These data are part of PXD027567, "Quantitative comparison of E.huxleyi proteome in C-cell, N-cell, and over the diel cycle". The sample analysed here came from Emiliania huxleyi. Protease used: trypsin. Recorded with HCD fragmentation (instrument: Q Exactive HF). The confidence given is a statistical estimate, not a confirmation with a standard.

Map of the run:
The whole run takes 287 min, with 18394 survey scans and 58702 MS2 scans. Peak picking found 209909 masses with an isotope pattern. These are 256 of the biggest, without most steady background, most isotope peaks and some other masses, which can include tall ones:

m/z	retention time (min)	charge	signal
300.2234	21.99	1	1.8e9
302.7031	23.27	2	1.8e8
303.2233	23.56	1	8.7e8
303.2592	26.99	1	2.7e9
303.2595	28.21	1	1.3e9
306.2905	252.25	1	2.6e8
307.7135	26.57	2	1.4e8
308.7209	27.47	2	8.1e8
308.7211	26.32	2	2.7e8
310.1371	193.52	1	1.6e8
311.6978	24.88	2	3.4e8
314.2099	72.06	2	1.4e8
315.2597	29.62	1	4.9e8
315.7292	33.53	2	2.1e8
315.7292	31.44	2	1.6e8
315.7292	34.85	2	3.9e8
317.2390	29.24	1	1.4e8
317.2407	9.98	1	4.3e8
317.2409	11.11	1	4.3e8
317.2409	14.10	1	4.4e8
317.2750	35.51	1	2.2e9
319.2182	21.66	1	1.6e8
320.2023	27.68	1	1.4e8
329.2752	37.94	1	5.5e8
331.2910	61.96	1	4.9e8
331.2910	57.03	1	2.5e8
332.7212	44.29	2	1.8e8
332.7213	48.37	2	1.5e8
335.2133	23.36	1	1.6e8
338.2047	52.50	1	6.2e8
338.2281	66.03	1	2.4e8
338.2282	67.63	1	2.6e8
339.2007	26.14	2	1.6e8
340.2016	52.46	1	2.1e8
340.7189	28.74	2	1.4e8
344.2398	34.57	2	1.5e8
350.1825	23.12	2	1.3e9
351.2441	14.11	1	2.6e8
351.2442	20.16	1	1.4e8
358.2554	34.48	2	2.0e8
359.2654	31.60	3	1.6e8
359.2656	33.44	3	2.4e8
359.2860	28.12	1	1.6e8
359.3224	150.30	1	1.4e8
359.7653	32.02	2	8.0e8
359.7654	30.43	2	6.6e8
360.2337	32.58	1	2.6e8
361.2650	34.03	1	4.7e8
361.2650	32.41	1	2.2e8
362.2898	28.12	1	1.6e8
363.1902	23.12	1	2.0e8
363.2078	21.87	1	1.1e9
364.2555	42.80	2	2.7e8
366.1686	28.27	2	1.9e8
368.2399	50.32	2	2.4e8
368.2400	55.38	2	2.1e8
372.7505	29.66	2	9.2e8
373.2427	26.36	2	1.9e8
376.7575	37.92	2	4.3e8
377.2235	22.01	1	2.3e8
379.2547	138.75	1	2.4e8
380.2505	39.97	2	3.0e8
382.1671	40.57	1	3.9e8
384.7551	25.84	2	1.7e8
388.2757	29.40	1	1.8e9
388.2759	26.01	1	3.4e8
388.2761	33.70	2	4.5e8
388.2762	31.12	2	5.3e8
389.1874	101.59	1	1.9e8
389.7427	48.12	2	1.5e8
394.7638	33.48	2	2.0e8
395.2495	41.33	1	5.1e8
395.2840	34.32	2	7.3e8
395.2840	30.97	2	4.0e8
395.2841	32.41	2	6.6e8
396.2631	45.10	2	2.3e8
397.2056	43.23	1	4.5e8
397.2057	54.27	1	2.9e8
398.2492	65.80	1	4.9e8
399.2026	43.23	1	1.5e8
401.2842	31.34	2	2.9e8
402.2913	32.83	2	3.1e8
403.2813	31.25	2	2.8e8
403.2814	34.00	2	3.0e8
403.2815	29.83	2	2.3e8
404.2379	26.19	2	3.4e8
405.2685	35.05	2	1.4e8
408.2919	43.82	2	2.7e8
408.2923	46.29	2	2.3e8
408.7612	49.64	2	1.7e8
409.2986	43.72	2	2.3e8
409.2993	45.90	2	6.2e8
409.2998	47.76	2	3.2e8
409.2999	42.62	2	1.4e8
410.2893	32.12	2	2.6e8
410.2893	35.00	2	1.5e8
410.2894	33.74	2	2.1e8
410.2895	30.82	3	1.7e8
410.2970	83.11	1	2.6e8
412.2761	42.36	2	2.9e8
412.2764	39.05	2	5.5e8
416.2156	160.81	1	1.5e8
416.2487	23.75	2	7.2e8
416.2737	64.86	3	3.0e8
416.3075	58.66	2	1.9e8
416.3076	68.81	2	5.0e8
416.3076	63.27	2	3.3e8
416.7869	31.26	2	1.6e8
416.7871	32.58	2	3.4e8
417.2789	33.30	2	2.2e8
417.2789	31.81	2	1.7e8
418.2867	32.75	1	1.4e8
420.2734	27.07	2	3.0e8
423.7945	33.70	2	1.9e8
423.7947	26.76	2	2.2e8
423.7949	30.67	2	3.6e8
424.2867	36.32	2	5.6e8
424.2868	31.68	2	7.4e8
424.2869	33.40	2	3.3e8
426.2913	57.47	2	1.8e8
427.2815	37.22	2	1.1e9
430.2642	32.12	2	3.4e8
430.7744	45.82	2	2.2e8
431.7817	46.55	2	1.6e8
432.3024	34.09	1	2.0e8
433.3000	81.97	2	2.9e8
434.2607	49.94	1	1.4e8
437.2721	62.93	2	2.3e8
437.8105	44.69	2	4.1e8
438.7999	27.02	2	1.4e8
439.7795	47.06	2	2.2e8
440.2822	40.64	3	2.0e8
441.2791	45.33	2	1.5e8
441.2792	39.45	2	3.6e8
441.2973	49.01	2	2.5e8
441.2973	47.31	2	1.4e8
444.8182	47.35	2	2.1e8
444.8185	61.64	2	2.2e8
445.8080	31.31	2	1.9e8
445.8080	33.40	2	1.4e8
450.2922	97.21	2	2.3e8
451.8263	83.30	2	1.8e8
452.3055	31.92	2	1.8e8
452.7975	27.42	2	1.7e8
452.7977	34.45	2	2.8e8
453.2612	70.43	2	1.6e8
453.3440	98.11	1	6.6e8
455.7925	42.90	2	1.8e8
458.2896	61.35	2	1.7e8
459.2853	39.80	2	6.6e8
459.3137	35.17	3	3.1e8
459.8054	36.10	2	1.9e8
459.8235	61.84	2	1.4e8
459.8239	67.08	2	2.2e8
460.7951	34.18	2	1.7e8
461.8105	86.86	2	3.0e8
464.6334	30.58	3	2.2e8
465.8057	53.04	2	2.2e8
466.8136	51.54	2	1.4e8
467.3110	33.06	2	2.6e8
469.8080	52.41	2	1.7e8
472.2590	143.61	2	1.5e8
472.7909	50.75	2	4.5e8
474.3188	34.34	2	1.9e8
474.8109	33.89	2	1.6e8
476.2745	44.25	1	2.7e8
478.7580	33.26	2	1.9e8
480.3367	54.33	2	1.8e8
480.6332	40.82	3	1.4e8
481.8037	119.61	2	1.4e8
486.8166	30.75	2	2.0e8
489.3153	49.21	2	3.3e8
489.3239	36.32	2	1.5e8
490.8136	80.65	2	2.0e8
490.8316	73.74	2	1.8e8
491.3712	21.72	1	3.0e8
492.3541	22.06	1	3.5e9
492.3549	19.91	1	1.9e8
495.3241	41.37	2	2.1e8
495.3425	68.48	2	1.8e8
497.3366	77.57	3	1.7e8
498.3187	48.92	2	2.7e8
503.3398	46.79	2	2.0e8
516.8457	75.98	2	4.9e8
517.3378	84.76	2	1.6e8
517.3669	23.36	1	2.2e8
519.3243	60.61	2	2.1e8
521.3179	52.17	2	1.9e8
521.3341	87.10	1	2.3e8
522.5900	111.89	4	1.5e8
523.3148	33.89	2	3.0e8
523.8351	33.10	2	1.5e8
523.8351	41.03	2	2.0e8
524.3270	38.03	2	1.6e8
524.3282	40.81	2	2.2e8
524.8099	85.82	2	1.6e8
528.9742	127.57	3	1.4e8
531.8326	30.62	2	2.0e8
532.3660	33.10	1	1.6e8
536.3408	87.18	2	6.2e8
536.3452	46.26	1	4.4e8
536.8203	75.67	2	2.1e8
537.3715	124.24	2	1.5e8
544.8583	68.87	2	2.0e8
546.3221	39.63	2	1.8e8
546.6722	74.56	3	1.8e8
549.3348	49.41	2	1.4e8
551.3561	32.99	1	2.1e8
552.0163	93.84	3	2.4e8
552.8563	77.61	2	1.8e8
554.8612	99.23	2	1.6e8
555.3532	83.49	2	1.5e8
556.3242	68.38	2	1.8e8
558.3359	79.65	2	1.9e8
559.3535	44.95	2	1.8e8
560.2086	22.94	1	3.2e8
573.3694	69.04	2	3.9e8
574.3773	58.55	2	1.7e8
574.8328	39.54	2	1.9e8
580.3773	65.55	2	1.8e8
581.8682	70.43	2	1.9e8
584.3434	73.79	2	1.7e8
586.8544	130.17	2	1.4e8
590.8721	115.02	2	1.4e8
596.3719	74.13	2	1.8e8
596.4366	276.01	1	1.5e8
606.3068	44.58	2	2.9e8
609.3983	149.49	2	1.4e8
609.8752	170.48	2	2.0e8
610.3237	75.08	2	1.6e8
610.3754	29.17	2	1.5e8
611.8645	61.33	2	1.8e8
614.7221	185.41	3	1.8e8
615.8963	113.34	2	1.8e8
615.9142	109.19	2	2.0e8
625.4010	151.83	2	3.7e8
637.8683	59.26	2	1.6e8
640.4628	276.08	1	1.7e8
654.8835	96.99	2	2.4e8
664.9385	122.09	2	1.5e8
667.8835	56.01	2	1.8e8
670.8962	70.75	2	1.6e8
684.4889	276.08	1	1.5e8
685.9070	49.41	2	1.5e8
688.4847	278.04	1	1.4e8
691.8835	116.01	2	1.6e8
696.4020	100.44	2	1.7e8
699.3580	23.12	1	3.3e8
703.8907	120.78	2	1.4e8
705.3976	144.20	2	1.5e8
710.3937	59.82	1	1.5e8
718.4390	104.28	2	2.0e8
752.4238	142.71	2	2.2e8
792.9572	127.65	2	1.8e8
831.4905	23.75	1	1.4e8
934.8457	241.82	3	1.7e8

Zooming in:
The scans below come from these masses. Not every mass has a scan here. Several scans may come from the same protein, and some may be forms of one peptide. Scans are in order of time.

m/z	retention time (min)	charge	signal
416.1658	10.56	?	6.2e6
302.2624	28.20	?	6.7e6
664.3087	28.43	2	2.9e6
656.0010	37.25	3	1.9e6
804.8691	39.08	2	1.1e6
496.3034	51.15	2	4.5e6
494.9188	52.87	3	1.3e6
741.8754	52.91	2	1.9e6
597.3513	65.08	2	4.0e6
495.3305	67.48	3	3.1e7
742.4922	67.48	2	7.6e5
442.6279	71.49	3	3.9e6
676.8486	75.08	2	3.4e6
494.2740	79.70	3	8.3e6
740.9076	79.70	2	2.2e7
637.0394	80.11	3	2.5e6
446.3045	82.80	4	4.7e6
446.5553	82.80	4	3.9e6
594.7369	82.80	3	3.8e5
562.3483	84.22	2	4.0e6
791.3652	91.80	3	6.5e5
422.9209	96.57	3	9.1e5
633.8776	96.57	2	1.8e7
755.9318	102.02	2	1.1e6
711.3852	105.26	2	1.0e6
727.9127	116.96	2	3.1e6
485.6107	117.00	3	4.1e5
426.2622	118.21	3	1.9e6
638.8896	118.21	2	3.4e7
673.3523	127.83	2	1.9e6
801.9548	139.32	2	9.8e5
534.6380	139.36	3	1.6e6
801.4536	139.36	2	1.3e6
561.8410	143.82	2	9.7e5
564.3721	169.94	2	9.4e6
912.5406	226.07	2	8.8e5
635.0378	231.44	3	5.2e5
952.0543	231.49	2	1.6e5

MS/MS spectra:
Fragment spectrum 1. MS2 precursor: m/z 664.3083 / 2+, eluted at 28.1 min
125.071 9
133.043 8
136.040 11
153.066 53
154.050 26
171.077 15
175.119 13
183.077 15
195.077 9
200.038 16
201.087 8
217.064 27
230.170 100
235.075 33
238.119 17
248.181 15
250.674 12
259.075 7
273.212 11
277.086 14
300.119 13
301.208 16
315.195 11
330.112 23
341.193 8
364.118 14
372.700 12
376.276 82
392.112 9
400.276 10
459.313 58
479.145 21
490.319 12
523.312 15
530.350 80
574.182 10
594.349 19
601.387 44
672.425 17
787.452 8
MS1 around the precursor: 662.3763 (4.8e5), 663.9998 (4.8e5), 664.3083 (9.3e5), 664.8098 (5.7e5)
Ions assigned:
183.077 b(2)-H2O
201.087 b(2)
230.170 tag ion
330.112 b(3)-H2O
376.276 y(1)
459.313 y(2)-CH4SO
523.312 y(2)
530.350 y(3)-CH4SO
574.182 b(5)-H2O
594.349 y(3)
601.387 y(4)-CH4SO
672.425 y(5)-CH4SO
787.452 y(6)-CH4SO
Peptide: (ac)-ASM(ox)EDAAAM(ox)K(tmt), 90%

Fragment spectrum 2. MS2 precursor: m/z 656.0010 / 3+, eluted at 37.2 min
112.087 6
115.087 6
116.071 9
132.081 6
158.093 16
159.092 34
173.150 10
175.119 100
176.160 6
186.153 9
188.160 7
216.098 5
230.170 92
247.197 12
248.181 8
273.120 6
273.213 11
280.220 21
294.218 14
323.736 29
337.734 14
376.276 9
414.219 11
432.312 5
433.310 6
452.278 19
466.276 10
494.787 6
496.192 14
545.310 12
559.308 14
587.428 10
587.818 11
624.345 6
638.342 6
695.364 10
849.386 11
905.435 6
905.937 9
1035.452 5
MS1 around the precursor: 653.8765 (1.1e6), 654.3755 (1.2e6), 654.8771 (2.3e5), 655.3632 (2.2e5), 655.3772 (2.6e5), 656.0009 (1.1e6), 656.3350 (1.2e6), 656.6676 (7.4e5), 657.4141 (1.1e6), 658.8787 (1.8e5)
Ions assigned:
112.087 R-NH3 immonium
158.093 y(1)-NH3
159.092 W immonium
175.119 y(1)
216.098 internal-TN
230.170 tag ion
273.120 y(2)-NH3
294.218 b(1)²⁺
337.734 b(2)²⁺
466.276 b(4)²⁺
494.787 b(5)²⁺
559.308 b(6)²⁺
587.428 b(1)
587.818 b(7)²⁺
638.342 b(8)²⁺
695.364 b(9)²⁺
849.386 y(7)
1035.452 y(9)
Peptide: (tmt)-K(tmt)SPC(cam)GEGTNTWDR, 99%

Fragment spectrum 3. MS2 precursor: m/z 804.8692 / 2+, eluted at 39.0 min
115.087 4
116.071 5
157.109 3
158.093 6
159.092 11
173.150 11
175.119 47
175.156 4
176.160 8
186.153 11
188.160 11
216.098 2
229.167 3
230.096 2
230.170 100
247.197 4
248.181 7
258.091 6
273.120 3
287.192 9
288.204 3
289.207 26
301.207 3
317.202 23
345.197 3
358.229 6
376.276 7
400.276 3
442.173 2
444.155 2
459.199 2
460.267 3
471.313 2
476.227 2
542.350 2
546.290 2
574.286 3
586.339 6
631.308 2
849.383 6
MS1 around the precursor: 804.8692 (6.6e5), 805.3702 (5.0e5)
Ions assigned:
157.109 y(1)-H2O
158.093 y(1)-NH3
159.092 W immonium
175.119 y(1)
230.170 tag ion
273.120 y(2)-NH3
289.207 a(1)
317.202 b(1)
444.155 internal-PC(cam)GE
459.199 y(3)-NH3
476.227 y(3)
546.290 a(3)
574.286 b(3)
631.308 b(4)
849.383 y(7)
Peptide: (tmt)-SPC(cam)GEGTNTWDR, 99%

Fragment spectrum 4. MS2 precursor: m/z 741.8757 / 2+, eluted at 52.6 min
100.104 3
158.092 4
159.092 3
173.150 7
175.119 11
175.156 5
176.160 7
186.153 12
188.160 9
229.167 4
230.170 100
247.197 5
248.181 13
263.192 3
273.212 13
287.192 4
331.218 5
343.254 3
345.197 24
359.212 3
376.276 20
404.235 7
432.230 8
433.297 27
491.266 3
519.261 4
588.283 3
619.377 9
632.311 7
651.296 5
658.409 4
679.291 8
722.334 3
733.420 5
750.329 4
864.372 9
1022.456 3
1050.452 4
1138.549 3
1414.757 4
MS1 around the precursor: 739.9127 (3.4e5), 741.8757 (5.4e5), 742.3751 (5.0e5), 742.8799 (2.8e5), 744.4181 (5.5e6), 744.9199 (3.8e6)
Ions assigned:
159.092 W immonium
230.170 tag ion
345.197 b(1)
376.276 y(1)
404.235 a(2)
432.230 b(2)
433.297 y(2)
491.266 a(3)
519.261 b(3)
619.377 y(3)
651.296 a(4)
679.291 b(4)
722.334 a(5)
733.420 y(4)
750.329 b(5)
864.372 b(6)
1022.456 a(7)
1050.452 b(7)
1138.549 y(8)
Peptide: (tmt)-DSSC(cam)ANWGK(tmt), 99%

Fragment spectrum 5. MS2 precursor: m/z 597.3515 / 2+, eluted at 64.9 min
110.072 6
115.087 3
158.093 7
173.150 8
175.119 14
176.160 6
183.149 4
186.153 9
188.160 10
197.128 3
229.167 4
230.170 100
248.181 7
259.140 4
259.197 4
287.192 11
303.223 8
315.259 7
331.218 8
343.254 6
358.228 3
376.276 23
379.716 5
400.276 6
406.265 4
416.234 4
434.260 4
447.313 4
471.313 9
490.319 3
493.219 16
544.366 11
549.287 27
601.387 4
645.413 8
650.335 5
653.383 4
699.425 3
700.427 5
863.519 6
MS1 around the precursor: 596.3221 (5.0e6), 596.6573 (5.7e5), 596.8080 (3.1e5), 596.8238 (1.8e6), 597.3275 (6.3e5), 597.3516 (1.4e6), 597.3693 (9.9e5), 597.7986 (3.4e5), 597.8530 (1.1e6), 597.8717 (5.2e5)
Ions assigned:
230.170 tag ion
259.197 a(1)
287.192 b(1)
376.276 y(1)
406.265 a(2)
434.260 b(2)
447.313 y(2)
544.366 y(3)
549.287 b(3)
645.413 y(4)
650.335 b(4)
Peptide: (tmt)-GFDTPAK(tmt), 99%

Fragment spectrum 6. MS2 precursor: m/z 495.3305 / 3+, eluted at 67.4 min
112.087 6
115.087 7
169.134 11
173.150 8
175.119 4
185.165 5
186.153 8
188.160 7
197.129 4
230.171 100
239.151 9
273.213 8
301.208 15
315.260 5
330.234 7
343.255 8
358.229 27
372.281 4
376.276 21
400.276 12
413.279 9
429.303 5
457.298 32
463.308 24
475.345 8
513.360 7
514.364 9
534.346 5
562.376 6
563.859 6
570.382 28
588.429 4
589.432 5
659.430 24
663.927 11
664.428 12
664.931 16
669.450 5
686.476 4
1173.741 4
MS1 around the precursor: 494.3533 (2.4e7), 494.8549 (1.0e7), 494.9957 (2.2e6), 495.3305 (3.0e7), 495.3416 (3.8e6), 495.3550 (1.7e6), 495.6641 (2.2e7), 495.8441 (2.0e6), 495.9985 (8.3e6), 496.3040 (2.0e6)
Ions assigned:
112.087 R-NH3 immonium
230.171 tag ion
330.234 a(1)
358.229 b(1)
376.276 y(1)
413.279 b(5)²⁺
429.303 a(2)
457.298 b(2)
463.308 y(2)
562.376 y(3)
570.382 b(3)
659.430 y(4)
669.450 b(4)
Peptide: (tmt)-QVLVRPVSK(tmt), 99%

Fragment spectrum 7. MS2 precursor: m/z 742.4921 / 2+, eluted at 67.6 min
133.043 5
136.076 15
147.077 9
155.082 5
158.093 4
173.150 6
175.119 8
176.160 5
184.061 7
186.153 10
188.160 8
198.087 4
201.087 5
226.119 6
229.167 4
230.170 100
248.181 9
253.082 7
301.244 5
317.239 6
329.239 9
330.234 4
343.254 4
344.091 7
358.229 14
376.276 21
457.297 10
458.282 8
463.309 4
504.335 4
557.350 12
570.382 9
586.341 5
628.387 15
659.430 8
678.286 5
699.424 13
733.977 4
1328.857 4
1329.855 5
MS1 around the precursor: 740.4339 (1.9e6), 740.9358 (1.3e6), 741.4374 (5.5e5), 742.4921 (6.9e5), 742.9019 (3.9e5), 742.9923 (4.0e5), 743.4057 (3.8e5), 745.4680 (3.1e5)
The same neutral mass as scan 6, in a different charge state and at about the same time. Recurring here: that scan's b(1), b(2), b(3), y(1), y(2) and y(4).
Ions assigned:
230.170 tag ion
330.234 a(1)
358.229 b(1)
376.276 y(1)
457.297 b(2)
463.309 y(2)
570.382 b(3)
659.430 y(4)
733.977 precursor-NH3²⁺
Peptide: (tmt)-QVLVRPVSK(tmt), 99%

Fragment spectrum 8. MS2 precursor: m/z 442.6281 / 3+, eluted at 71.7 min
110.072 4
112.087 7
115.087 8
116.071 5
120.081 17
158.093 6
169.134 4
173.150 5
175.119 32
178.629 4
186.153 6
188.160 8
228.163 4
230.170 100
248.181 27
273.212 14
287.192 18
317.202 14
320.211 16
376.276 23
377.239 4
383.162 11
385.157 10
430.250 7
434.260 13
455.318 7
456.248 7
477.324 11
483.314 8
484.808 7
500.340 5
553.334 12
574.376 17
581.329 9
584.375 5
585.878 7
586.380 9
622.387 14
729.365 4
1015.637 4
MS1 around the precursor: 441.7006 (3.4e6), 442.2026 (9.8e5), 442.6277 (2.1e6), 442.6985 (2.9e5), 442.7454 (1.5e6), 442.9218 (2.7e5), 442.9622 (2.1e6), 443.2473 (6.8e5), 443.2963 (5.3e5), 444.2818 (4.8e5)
Ions assigned:
112.087 R-NH3 immonium
230.170 tag ion
287.192 b(1)
320.211 b(4)²⁺
376.276 y(1)
455.318 a(3)
477.324 y(2)
483.314 b(3)
574.376 y(3)
622.387 b(4)-NH3
Peptide: (tmt)-GPVRLPTK(tmt), 99%

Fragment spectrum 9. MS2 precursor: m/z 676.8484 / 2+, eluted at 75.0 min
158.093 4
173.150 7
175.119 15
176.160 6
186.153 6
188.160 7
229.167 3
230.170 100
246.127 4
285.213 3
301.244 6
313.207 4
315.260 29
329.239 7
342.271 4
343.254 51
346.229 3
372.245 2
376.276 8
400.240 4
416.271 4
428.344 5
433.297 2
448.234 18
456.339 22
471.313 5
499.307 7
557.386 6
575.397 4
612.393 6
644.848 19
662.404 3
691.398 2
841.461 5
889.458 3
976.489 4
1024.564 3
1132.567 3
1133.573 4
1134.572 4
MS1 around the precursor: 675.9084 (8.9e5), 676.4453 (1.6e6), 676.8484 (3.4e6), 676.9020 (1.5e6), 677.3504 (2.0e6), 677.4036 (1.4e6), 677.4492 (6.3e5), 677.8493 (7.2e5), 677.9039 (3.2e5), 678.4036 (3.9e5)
Ions assigned:
158.093 y(1)-NH3
175.119 y(1)
230.170 tag ion
400.240 b(2)-CH4SO
448.234 y(3)
499.307 b(3)-CH4SO
612.393 b(4)-CH4SO
644.848 precursor-CH4SO²⁺
841.461 b(6)-CH4SO
889.458 y(7)
976.489 y(8)
Peptide: (tmt)-M(ox)SVLNDC(cam)LR, 90%

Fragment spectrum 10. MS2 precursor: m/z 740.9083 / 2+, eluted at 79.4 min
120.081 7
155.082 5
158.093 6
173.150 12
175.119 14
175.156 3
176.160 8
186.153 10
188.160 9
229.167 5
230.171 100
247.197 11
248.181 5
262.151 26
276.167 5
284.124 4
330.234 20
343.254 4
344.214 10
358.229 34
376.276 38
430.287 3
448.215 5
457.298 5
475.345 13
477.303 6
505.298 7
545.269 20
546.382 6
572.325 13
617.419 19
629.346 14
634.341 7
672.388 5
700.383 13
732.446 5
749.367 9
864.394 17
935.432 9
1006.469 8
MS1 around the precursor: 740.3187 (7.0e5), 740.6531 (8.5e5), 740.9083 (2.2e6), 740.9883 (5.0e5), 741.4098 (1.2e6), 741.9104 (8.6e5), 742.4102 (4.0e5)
Ions assigned:
120.081 F immonium
230.171 tag ion
330.234 a(1)
358.229 b(1)
376.276 y(1)
475.345 y(2)
477.303 a(2)
505.298 b(2)
546.382 y(3)
617.419 y(4)
634.341 b(3)
732.446 y(5)
749.367 b(4)
864.394 b(5)
935.432 b(6)
1006.469 b(7)
Peptide: (tmt)-QFEDDAAVK(tmt), 99%
Likely also present: (tmt)-NLDGAM(ox)SDM(ox)NGC(cam)FPGESR (3+, m/z 740.32): y(1) 175.119, y(2) 262.151, y(4) 448.215, b(2) 457.298, y(5) 545.269, b(3) 572.325, b(4) 629.346, b(5) 700.383

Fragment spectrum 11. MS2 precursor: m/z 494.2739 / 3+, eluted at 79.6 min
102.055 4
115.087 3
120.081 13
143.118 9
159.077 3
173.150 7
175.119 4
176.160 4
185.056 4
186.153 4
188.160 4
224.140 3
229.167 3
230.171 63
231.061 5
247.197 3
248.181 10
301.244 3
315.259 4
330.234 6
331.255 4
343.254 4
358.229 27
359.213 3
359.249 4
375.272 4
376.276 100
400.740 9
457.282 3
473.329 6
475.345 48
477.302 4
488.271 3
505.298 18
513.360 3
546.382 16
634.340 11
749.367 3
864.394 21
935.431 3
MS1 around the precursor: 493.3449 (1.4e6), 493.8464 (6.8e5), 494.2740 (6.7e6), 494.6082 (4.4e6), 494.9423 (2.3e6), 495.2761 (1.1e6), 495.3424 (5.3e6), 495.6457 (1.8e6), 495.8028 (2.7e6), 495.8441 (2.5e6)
Same neutral mass as scan 10, in a different charge state and at about the same time. Recurring here: that scan's b(2), b(3), b(4), b(5), b(6), y(1), y(2) and y(3).
Ions assigned:
102.055 E immonium
120.081 F immonium
230.171 tag ion
231.061 internal-DD
330.234 a(1)
358.229 b(1)
359.249 y(1)-NH3
376.276 y(1)
475.345 y(2)
477.302 a(2)
488.271 precursor-H2O³⁺
505.298 b(2)
546.382 y(3)
634.340 b(3)
749.367 b(4)
864.394 b(5)
935.431 b(6)
Peptide: (tmt)-QFEDDAAVK(tmt), 99%

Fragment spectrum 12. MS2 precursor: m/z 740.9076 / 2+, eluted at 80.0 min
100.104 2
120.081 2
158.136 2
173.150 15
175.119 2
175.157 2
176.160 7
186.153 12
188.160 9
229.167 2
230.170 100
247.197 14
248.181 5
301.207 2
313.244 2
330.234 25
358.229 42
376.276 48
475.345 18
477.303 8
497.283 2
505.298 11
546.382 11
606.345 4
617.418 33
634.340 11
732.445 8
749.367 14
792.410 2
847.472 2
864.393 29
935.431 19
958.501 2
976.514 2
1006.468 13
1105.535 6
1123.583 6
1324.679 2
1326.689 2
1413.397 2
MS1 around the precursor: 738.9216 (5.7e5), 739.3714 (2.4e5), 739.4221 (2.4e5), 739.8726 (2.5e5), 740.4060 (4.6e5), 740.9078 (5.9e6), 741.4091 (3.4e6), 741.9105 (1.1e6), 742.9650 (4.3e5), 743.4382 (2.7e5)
The same neutral mass as scan 11, at another charge and at about the same time. Shared peaks include scan 11's b(2), b(3), b(4), b(5), b(6), y(1), y(2) and y(3).
Ions assigned:
120.081 F immonium
230.170 tag ion
330.234 a(1)
358.229 b(1)
376.276 y(1)
475.345 y(2)
477.303 a(2)
505.298 b(2)
546.382 y(3)
606.345 a(3)
617.418 y(4)
634.340 b(3)
732.445 y(5)
749.367 b(4)
847.472 y(6)
864.393 b(5)
935.431 b(6)
958.501 y(7)-H2O
976.514 y(7)
1006.468 b(7)
1105.535 b(8)
1123.583 y(8)
Peptide: (tmt)-QFEDDAAVK(tmt), 99%

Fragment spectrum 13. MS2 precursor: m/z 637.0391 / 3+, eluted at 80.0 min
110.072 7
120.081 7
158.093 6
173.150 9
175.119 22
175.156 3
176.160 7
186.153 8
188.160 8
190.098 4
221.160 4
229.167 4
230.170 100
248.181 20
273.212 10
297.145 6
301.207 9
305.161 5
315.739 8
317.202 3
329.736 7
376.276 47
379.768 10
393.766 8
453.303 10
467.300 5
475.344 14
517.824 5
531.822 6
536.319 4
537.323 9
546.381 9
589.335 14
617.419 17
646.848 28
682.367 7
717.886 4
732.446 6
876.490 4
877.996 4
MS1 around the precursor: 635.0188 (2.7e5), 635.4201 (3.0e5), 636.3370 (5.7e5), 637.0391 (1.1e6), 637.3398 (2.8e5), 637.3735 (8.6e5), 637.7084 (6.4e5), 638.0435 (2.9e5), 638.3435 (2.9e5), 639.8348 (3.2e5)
Compared with scan 10, the neutral mass is about 428.29 Da heavier. Shared peaks include scan 10's y(1), y(2), y(3), y(4) and y(5).
Ions assigned:
120.081 F immonium
230.170 tag ion
273.212 a(1)
301.207 b(1)
329.736 b(2)²⁺
376.276 y(1)
393.766 b(3)²⁺
467.300 b(4)²⁺
475.344 y(2)
531.822 b(5)²⁺
546.381 y(3)
589.335 b(6)²⁺
617.419 y(4)
646.848 b(7)²⁺
682.367 b(8)²⁺
717.886 b(9)²⁺
732.446 y(5)
Peptide: (tmt)-AK(tmt)QFEDDAAVK(tmt), 99%

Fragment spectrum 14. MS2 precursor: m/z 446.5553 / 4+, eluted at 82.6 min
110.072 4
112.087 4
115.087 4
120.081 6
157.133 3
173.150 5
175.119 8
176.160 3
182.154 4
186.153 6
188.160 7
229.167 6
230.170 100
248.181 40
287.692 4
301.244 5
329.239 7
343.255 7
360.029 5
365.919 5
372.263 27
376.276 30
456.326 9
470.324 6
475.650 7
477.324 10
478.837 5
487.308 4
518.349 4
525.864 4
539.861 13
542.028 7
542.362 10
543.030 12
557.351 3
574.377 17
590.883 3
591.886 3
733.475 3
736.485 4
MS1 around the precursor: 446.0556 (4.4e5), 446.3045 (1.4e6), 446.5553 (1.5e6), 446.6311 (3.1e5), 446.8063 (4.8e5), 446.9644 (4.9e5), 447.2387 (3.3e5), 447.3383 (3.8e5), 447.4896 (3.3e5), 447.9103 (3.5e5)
Ions assigned:
112.087 R-NH3 immonium
230.170 tag ion
287.692 y(3)²⁺
301.244 a(1)
329.239 b(1)
365.919 b(6)³⁺
372.263 b(3)²⁺
376.276 y(1)
470.324 b(5)²⁺
477.324 y(2)
539.861 b(6)-NH3²⁺
557.351 y(3)-NH3
574.377 y(3)
Peptide: (tmt)-VK(tmt)GPVRLPTK(tmt) via the M+1 peak, 99%

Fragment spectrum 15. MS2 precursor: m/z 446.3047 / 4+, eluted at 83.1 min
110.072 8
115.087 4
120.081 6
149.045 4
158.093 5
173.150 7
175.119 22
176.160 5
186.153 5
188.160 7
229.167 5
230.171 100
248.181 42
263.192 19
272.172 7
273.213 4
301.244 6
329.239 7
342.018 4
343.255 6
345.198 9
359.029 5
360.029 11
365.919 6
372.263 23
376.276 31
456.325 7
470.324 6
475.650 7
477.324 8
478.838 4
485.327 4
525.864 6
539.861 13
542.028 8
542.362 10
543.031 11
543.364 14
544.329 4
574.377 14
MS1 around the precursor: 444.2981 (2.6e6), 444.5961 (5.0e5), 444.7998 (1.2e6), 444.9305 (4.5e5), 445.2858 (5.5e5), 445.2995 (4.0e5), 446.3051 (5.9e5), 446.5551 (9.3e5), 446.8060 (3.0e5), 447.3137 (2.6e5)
Against scan 8, the neutral mass is about 456.33 Da heavier. Shared peaks include that scan's y(1), y(2) and y(3).
Ions assigned:
230.171 tag ion
301.244 a(1)
329.239 b(1)
365.919 b(6)³⁺
372.263 b(3)²⁺
376.276 y(1)
470.324 b(5)²⁺
477.324 y(2)
485.327 y(9)³⁺
539.861 b(6)-NH3²⁺
574.377 y(3)
Peptide: (tmt)-VK(tmt)GPVRLPTK(tmt), 99%

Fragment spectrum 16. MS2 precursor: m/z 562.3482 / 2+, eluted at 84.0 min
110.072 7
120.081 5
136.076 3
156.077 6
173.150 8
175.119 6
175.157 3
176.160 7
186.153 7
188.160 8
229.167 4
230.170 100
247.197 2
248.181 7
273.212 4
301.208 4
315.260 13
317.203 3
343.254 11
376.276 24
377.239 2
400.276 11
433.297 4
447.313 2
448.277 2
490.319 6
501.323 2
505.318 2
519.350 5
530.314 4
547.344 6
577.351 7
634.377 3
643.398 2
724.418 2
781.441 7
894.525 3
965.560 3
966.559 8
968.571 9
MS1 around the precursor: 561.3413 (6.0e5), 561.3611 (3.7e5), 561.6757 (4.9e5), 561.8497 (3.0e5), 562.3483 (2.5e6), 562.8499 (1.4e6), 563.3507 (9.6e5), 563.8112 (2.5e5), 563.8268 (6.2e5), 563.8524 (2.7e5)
Ions assigned:
120.081 F immonium
230.170 tag ion
315.260 a(1)
343.254 b(1)
376.276 y(1)
400.276 b(2)
433.297 y(2)
490.319 y(3)
519.350 a(3)
547.344 b(3)
577.351 y(4)
634.377 b(4)
724.418 y(5)
781.441 y(6)
Peptide: (tmt)-LGFSGGK(tmt), 99%

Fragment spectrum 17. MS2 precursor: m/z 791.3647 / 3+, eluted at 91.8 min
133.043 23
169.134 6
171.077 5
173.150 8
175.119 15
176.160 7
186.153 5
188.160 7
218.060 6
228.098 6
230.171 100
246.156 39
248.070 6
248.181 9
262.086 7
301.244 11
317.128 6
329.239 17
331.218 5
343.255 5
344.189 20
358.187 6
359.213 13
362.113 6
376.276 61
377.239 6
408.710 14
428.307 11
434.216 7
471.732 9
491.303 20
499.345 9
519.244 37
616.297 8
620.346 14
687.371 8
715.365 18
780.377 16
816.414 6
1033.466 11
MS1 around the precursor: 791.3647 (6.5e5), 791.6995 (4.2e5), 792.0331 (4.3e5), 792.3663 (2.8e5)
Ions assigned:
133.043 C(cam) immonium
218.060 internal-C(cam)G
230.171 tag ion
246.156 y(2)²⁺
248.070 internal-C(cam)S
262.086 internal-TC(cam)
317.128 internal-C(cam)GV
331.218 a(1)
359.213 b(1)
362.113 internal-C(cam)SN
376.276 y(1)
491.303 y(2)
519.244 b(2)
616.297 b(3)
620.346 y(3)
687.371 a(4)
715.365 b(4)
780.377 y(4)
816.414 b(5)
1033.466 b(7)
Peptide: (tmt)-EC(cam)PVTC(cam)GVC(cam)SNVC(cam)EDK(tmt), 99%

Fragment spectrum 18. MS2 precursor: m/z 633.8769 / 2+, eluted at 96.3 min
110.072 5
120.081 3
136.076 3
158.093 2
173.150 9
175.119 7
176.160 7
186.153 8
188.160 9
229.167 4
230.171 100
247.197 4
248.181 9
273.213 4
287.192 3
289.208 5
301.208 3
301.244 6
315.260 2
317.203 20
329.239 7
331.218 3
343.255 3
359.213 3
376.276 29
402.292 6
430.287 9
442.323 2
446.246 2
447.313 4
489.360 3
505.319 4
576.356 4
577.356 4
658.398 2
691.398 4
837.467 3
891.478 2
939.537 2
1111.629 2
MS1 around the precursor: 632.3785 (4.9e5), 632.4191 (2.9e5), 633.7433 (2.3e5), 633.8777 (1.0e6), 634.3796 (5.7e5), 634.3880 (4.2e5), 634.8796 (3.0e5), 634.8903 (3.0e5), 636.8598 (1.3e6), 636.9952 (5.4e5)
Ions assigned:
120.081 F immonium
230.171 tag ion
289.208 a(1)
317.203 b(1)
376.276 y(1)
402.292 a(2)
430.287 b(2)
505.319 y(2)
576.356 y(3)
577.356 b(3)
691.398 b(4)
837.467 y(5)
891.478 b(6)
Peptide: (tmt)-SIFNAEK(tmt), 99%

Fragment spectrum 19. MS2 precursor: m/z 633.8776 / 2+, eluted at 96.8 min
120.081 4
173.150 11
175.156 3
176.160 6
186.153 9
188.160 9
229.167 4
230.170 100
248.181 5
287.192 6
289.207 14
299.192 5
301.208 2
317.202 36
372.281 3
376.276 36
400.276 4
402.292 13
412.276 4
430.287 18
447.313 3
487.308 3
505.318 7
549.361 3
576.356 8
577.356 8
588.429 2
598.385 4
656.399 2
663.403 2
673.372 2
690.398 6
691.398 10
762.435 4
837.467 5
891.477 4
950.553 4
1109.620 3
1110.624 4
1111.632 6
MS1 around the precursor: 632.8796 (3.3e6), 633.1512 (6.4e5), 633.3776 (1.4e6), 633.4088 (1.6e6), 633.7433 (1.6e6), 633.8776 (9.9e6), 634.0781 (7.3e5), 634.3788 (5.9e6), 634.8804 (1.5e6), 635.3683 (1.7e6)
The same precursor as scan 18. Shared peaks include scan 18's b(2), b(3), b(4), b(6), y(1), y(2), y(3) and y(5).
Ions assigned:
120.081 F immonium
230.170 tag ion
289.207 a(1)
317.202 b(1)
376.276 y(1)
402.292 a(2)
412.276 b(2)-H2O
430.287 b(2)
487.308 y(2)-H2O
505.318 y(2)
549.361 a(3)
576.356 y(3)
577.356 b(3)
663.403 a(4)
673.372 y(4)-NH3
690.398 y(4)
691.398 b(4)
762.435 b(5)
837.467 y(5)
891.477 b(6)
950.553 y(6)
Peptide: (tmt)-SIFNAEK(tmt), 99%

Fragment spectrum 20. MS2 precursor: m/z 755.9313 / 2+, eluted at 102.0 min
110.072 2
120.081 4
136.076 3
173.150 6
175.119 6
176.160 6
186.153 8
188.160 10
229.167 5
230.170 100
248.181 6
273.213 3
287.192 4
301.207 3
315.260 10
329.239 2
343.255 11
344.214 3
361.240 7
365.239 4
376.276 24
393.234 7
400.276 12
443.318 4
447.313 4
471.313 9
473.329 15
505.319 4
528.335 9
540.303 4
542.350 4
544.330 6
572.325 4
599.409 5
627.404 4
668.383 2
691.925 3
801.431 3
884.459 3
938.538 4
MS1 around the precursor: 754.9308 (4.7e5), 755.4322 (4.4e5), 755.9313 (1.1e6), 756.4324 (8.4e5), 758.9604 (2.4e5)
Ions assigned:
136.076 Y immonium
230.170 tag ion
315.260 a(1)
343.255 b(1)
376.276 y(1)
400.276 b(2)
443.318 a(3)
471.313 b(3)
505.319 y(2)
528.335 b(4)
599.409 a(5)
627.404 b(5)
668.383 y(3)
884.459 y(5)
Peptide: (tmt)-LGAGVESYEK(tmt), 99%

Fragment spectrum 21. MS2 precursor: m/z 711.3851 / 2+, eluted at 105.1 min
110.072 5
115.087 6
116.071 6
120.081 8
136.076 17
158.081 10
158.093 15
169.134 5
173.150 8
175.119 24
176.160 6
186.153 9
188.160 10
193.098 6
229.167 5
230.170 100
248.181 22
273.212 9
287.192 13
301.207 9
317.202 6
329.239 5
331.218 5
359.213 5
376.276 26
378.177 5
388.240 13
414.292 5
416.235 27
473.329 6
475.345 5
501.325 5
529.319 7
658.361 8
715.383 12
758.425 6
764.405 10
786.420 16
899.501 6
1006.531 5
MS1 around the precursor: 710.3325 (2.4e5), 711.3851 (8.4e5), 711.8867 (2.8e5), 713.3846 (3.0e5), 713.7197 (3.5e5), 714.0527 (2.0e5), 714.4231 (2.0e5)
Ions assigned:
136.076 Y immonium
158.093 y(1)-NH3
175.119 y(1)
230.170 tag ion
287.192 b(1)
378.177 y(3)-NH3
388.240 a(2)
416.235 b(2)
501.325 a(3)
529.319 b(3)
658.361 b(4)
715.383 b(5)
758.425 a(6)
764.405 y(7)
786.420 b(6)
899.501 b(7)
1006.531 y(9)
Peptide: (tmt)-GEIEGALQGYR, 99%

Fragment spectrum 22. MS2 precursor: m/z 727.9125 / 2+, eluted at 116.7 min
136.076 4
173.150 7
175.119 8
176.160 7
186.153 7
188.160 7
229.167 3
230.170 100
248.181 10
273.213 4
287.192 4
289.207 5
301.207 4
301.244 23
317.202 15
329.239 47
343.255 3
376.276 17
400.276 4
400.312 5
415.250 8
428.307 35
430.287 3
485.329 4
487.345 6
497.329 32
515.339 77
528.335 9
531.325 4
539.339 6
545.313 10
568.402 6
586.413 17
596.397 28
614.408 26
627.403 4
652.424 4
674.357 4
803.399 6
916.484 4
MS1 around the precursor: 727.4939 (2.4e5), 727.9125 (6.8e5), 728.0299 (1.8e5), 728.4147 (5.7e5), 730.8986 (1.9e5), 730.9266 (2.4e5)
Ions assigned:
136.076 Y immonium
230.170 tag ion
289.207 a(1)
317.202 b(1)
376.276 y(1)
430.287 b(2)
539.339 y(2)
545.313 b(3)
652.424 y(3)
674.357 b(4)
803.399 b(5)
916.484 b(6)
Peptide: (tmt)-SIDEELYK(tmt), 90%

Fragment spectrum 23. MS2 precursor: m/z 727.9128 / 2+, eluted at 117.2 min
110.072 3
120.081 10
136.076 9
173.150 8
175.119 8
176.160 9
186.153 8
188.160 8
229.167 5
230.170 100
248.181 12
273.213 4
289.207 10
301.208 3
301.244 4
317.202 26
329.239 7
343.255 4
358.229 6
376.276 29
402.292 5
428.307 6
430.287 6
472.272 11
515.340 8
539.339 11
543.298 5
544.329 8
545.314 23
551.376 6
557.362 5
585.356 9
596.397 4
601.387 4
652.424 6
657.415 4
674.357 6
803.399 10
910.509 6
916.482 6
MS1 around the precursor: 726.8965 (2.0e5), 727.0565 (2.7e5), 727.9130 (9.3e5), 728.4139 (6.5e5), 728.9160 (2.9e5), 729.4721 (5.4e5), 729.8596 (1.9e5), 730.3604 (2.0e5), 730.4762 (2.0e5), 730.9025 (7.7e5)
The same precursor as scan 22. The peaks in common include scan 22's b(2), b(3), b(4), b(5), b(6), y(1), y(2) and y(3).
Ions assigned:
136.076 Y immonium
230.170 tag ion
289.207 a(1)
317.202 b(1)
376.276 y(1)
402.292 a(2)
430.287 b(2)
539.339 y(2)
545.314 b(3)
652.424 y(3)
674.357 b(4)
803.399 b(5)
910.509 y(5)
916.482 b(6)
Peptide: (tmt)-SIDEELYK(tmt), 99%

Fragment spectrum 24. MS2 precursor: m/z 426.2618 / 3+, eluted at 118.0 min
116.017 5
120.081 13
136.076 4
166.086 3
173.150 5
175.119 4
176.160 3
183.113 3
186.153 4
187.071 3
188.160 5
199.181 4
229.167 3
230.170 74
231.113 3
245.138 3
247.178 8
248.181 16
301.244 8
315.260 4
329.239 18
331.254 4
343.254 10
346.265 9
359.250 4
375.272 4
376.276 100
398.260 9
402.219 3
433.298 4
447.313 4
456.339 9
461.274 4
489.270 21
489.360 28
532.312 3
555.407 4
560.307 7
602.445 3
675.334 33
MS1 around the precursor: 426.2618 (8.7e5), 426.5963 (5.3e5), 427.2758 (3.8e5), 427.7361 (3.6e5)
Ions assigned:
187.071 internal-AD
230.170 tag ion
301.244 a(1)
329.239 b(1)
359.250 y(1)-NH3
376.276 y(1)
461.274 a(2)
489.270 b(2)
489.360 y(2)
532.312 a(3)
560.307 b(3)
602.445 y(3)
675.334 b(4)
Peptide: (tmt)-VC(cam)ADLIK(tmt), 99%

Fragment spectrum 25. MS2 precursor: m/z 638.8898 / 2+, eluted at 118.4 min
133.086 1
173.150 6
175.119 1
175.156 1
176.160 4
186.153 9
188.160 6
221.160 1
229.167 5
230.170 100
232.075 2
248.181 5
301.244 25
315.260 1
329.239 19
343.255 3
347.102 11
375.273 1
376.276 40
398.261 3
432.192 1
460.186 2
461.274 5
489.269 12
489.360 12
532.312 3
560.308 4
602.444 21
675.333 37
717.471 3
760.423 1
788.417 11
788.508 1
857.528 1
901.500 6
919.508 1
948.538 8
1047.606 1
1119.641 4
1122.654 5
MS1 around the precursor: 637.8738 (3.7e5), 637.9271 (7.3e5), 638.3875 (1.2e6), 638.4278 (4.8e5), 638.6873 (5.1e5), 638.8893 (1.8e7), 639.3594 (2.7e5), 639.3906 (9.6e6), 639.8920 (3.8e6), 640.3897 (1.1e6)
Same neutral mass as scan 24, in a different charge state and at about the same time. Shared peaks include that scan's b(1), b(2), b(3), b(4), y(1), y(2) and y(3).
Ions assigned:
230.170 tag ion
232.075 internal-C(cam)A
301.244 a(1)
329.239 b(1)
347.102 internal-C(cam)AD
376.276 y(1)
460.186 internal-C(cam)ADL
461.274 a(2)
489.269 b(2)
489.360 y(2)
532.312 a(3)
560.308 b(3)
602.444 y(3)
675.333 b(4)
717.471 y(4)
760.423 a(5)
788.417 b(5)
788.508 y(5)
901.500 b(6)
948.538 y(6)
Peptide: (tmt)-VC(cam)ADLIK(tmt), 99%

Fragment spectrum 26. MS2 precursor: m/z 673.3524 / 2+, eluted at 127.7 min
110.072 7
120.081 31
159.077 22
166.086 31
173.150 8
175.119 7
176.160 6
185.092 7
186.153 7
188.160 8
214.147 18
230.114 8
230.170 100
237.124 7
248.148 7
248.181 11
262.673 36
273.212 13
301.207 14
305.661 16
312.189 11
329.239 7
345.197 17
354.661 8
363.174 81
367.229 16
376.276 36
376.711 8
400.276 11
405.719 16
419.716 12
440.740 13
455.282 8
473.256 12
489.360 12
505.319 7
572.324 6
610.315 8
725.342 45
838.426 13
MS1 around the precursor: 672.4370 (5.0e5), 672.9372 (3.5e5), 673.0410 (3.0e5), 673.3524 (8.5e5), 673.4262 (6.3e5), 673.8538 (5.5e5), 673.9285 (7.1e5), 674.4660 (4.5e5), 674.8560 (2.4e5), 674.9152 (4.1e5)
Ions assigned: none
Peptide: unassigned

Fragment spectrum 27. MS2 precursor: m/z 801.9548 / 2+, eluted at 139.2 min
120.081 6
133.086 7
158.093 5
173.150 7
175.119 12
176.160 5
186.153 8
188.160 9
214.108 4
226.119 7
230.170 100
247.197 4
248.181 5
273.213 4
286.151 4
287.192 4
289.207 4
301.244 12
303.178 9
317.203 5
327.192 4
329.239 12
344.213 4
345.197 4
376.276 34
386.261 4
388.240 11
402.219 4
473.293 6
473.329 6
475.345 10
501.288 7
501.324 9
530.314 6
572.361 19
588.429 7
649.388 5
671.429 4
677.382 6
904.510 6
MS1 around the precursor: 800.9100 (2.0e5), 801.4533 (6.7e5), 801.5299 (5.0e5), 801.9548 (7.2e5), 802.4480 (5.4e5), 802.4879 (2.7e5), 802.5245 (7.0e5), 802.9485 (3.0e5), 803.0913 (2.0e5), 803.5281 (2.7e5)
Ions assigned:
120.081 F immonium
158.093 y(1)-NH3
175.119 y(1)
230.170 tag ion
286.151 y(2)-NH3
301.244 a(1)
303.178 y(2)
329.239 b(1)
386.261 b(2)
473.293 b(3)
530.314 b(4)
649.388 a(5)
677.382 b(5)
904.510 b(7)
Peptide: (tmt)-VGSGFINLGPQQR via the M+1 peak, 99%

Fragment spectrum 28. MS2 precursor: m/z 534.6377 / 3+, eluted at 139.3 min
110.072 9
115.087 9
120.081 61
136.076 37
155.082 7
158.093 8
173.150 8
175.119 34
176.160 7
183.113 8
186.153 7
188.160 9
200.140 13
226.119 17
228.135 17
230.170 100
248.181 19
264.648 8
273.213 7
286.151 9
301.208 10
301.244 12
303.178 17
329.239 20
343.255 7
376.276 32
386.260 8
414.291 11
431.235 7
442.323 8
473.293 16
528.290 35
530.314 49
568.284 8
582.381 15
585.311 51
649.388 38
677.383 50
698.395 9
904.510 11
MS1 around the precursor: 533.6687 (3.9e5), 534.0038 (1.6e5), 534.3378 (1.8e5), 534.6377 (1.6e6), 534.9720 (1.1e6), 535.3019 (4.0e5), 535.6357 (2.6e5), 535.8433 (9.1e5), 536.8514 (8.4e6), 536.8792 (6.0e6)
Ions assigned:
120.081 F immonium
155.082 internal-GP
158.093 y(1)-NH3
175.119 y(1)
200.140 internal-IN-CO
226.119 internal-PQ
228.135 internal-IN
230.170 tag ion
264.648 y(4)²⁺
286.151 y(2)-NH3
301.244 a(1)
303.178 y(2)
329.239 b(1)
386.260 b(2)
431.235 y(3)
473.293 b(3)
528.290 y(4)
530.314 b(4)
568.284 y(5)-NH3
585.311 y(5)
649.388 a(5)
677.383 b(5)
698.395 y(6)
904.510 b(7)
Peptide: (tmt)-VGSGFINLGPQQR, 99%

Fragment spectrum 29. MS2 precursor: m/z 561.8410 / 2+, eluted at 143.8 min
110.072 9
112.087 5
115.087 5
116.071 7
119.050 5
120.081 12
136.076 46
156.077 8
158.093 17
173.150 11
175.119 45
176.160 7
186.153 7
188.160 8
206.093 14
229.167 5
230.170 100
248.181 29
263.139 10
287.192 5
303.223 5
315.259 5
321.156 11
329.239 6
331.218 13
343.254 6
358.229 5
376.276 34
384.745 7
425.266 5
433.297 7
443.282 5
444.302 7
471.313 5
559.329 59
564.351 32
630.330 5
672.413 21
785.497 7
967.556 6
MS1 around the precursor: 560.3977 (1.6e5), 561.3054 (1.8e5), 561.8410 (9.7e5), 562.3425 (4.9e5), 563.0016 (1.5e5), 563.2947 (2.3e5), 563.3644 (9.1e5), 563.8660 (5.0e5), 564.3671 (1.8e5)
Ions assigned:
112.087 R-NH3 immonium
136.076 Y immonium
158.093 y(1)-NH3
175.119 y(1)
230.170 tag ion
303.223 a(1)
321.156 y(2)-NH3
331.218 b(1)
444.302 b(2)
559.329 b(3)
564.351 y(4)
672.413 b(4)
785.497 b(5)
Peptide: (tmt)-TLDLLYR, 99%

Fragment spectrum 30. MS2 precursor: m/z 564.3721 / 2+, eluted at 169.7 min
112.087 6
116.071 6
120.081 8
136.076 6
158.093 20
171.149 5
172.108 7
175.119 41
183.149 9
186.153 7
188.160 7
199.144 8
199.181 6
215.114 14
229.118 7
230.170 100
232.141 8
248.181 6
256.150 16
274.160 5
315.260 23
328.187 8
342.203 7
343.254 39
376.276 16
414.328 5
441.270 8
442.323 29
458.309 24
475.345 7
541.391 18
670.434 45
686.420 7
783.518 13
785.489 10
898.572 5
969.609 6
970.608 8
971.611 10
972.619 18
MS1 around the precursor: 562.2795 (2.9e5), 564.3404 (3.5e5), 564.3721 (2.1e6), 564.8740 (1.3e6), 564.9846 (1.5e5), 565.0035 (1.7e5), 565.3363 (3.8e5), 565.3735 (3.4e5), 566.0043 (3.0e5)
Ions assigned:
112.087 R-NH3 immonium
158.093 y(1)-NH3
171.149 internal-VV-CO
175.119 y(1)
199.144 internal-VV
215.114 y(2)-NH3
229.118 internal-VE
230.170 tag ion
232.141 y(2)
315.260 a(1)
328.187 internal-VVE
342.203 internal-VEL
343.254 b(1)
414.328 a(2)
441.270 internal-VVEL
442.323 b(2)
458.309 y(4)
541.391 b(3)
670.434 b(4)
686.420 y(6)
783.518 b(5)
785.489 y(7)
Peptide: (tmt)-IVVELIGR, 99%

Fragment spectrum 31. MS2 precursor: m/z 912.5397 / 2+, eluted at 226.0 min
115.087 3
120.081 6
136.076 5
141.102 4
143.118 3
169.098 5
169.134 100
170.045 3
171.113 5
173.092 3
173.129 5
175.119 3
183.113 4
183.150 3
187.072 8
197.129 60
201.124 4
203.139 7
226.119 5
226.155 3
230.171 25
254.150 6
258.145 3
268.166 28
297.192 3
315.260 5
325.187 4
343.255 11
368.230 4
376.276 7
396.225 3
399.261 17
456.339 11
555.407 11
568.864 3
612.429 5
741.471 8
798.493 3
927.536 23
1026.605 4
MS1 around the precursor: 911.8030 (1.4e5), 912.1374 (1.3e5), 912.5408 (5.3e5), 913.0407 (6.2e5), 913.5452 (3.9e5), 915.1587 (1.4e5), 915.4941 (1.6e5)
Ions assigned: none
Peptide: none found

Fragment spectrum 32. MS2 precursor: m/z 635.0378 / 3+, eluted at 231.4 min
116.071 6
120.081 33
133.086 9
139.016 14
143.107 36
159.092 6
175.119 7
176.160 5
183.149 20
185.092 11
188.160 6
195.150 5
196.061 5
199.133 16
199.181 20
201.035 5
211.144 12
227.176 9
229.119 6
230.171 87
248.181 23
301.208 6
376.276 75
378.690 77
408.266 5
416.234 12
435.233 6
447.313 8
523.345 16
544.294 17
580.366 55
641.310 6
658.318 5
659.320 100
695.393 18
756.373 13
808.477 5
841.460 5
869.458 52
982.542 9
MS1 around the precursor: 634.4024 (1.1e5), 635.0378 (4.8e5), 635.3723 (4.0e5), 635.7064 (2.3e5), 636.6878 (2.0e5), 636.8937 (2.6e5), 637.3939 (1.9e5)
Ions assigned:
120.081 F immonium
183.149 internal-PL-CO
199.181 internal-LL-CO
211.144 internal-PL
227.176 internal-LL
229.119 internal-LD
230.171 tag ion
301.208 b(1)
376.276 y(1)
416.234 b(2)
523.345 y(2)
544.294 b(4)
580.366 y(3)
641.310 b(5)-H2O
659.320 b(5)
695.393 y(4)
756.373 b(6)
808.477 y(5)
841.460 a(7)
869.458 b(7)
982.542 b(8)
Peptide: (tmt)-ADGADPLLLLDGFK(tmt), 99%

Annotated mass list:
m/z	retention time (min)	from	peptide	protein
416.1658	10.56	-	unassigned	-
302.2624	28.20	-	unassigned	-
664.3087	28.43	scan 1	(ac)-ASM(ox)EDAAAM(ox)K(tmt)	Small ribosomal subunit protein uS10 domain-containing protein (R1D4Y3)
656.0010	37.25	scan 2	(tmt)-K(tmt)SPC(cam)GEGTNTWDR	Small ribosomal subunit protein uS10 domain-containing protein (R1D4Y3)
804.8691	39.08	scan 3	(tmt)-SPC(cam)GEGTNTWDR	Small ribosomal subunit protein uS10 domain-containing protein (R1D4Y3)
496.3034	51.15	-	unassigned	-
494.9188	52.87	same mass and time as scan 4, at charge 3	(tmt)-DSSC(cam)ANWGK(tmt)	ShKT domain-containing protein (A0A7S3S926)
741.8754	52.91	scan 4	(tmt)-DSSC(cam)ANWGK(tmt)	ShKT domain-containing protein (A0A7S3S926)
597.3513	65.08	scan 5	(tmt)-GFDTPAK(tmt)	FAD-binding domain-containing protein (A0A7S3WES3)
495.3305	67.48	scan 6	(tmt)-QVLVRPVSK(tmt)	Ribosomal protein S8 (R1DY40)
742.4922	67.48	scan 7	(tmt)-QVLVRPVSK(tmt)	Ribosomal protein S8 (R1DY40)
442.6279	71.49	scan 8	(tmt)-GPVRLPTK(tmt)	Small ribosomal subunit protein uS10 domain-containing protein (R1D4Y3)
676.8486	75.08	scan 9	(tmt)-M(ox)SVLNDC(cam)LR	Ribosomal protein S8 (R1DY40)
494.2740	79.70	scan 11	(tmt)-QFEDDAAVK(tmt)	Small ribosomal subunit protein uS10 domain-containing protein (R1D4Y3)
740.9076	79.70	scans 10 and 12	(tmt)-QFEDDAAVK(tmt)	Small ribosomal subunit protein uS10 domain-containing protein (R1D4Y3)
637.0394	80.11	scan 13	(tmt)-AK(tmt)QFEDDAAVK(tmt)	Small ribosomal subunit protein uS10 domain-containing protein (R1D4Y3)
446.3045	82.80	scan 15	(tmt)-VK(tmt)GPVRLPTK(tmt)	Small ribosomal subunit protein uS10 domain-containing protein (R1D4Y3)
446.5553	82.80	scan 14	(tmt)-VK(tmt)GPVRLPTK(tmt) via the M+1 peak	Small ribosomal subunit protein uS10 domain-containing protein (R1D4Y3)
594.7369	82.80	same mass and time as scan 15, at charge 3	(tmt)-VK(tmt)GPVRLPTK(tmt)	Small ribosomal subunit protein uS10 domain-containing protein (R1D4Y3)
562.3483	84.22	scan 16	(tmt)-LGFSGGK(tmt)	FAD-binding domain-containing protein (A0A7S3WES3)
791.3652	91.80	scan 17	(tmt)-EC(cam)PVTC(cam)GVC(cam)SNVC(cam)EDK(tmt)	ShKT domain-containing protein (A0A7S3S926)
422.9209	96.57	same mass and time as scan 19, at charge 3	(tmt)-SIFNAEK(tmt)	Ribosomal protein S8 (R1DY40)
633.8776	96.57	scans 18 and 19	(tmt)-SIFNAEK(tmt)	Ribosomal protein S8 (R1DY40)
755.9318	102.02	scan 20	(tmt)-LGAGVESYEK(tmt)	a variant or close relative of FAD-binding domain-containing protein (A0A7S3WES3)
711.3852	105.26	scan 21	(tmt)-GEIEGALQGYR	FAD-binding domain-containing protein (A0A7S3WES3)
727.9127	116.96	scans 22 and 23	(tmt)-SIDEELYK(tmt)	FAD-binding domain-containing protein (A0A7S3WES3)
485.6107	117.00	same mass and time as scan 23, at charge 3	(tmt)-SIDEELYK(tmt)	FAD-binding domain-containing protein (A0A7S3WES3)
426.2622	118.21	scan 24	(tmt)-VC(cam)ADLIK(tmt)	Small ribosomal subunit protein uS10 domain-containing protein (R1D4Y3)
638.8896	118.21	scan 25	(tmt)-VC(cam)ADLIK(tmt)	Small ribosomal subunit protein uS10 domain-containing protein (R1D4Y3)
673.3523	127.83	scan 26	unassigned	-
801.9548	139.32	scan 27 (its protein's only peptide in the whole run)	(tmt)-VGSGFINLGPQQR via the M+1 peak	Uncharacterized protein (R1FLH3) (rests on one peptide)
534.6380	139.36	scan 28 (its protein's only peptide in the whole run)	(tmt)-VGSGFINLGPQQR	Uncharacterized protein (R1FLH3) (rests on one peptide)
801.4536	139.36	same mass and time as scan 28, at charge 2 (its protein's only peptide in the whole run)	(tmt)-VGSGFINLGPQQR	Uncharacterized protein (R1FLH3) (rests on one peptide)
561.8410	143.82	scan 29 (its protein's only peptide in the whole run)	(tmt)-TLDLLYR	Clathrin/coatomer adaptor adaptin-like N-terminal domain-containing protein (A0A7S3RTG2) (rests on one peptide)
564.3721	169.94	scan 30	(tmt)-IVVELIGR	Ribosomal protein S8 (R1DY40)
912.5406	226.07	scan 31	unassigned	-
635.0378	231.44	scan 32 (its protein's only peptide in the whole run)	(tmt)-ADGADPLLLLDGFK(tmt)	Carbohydrate kinase PfkB domain-containing protein (A0A7S3RYR1) (rests on one peptide)
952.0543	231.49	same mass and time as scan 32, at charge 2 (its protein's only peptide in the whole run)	(tmt)-ADGADPLLLLDGFK(tmt)	Carbohydrate kinase PfkB domain-containing protein (A0A7S3RYR1) (rests on one peptide)

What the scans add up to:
- Scans 1, 2, 3, 8, 10, 11, 12, 13, 14, 15, 24 and 25: 8 peptides of Small ribosomal subunit protein uS10 domain-containing protein (EHUX00137_LOCUS25428, R1D4Y3). These scans cover residues 2-22, 41-47, 56-65 and 73-85 of its 126 residues.
- Scans 4 and 17: 2 peptides of ShKT domain-containing protein (EHUX00137_LOCUS16457, A0A7S3S926). These scans cover residues 50-58 and 293-308 of its 357 residues.
- Scans 5, 16, 20, 21, 22 and 23: 5 peptides of FAD-binding domain-containing protein (EHUX00137_LOCUS19423, A0A7S3WES3) or of its close relatives.
- Scans 6, 7, 9, 18, 19 and 30: 4 peptides of Ribosomal protein S8 (EMIHUDRAFT_223278, R1DY40). These scans cover residues 1-16, 21-29 and 58-65 of its 105 residues.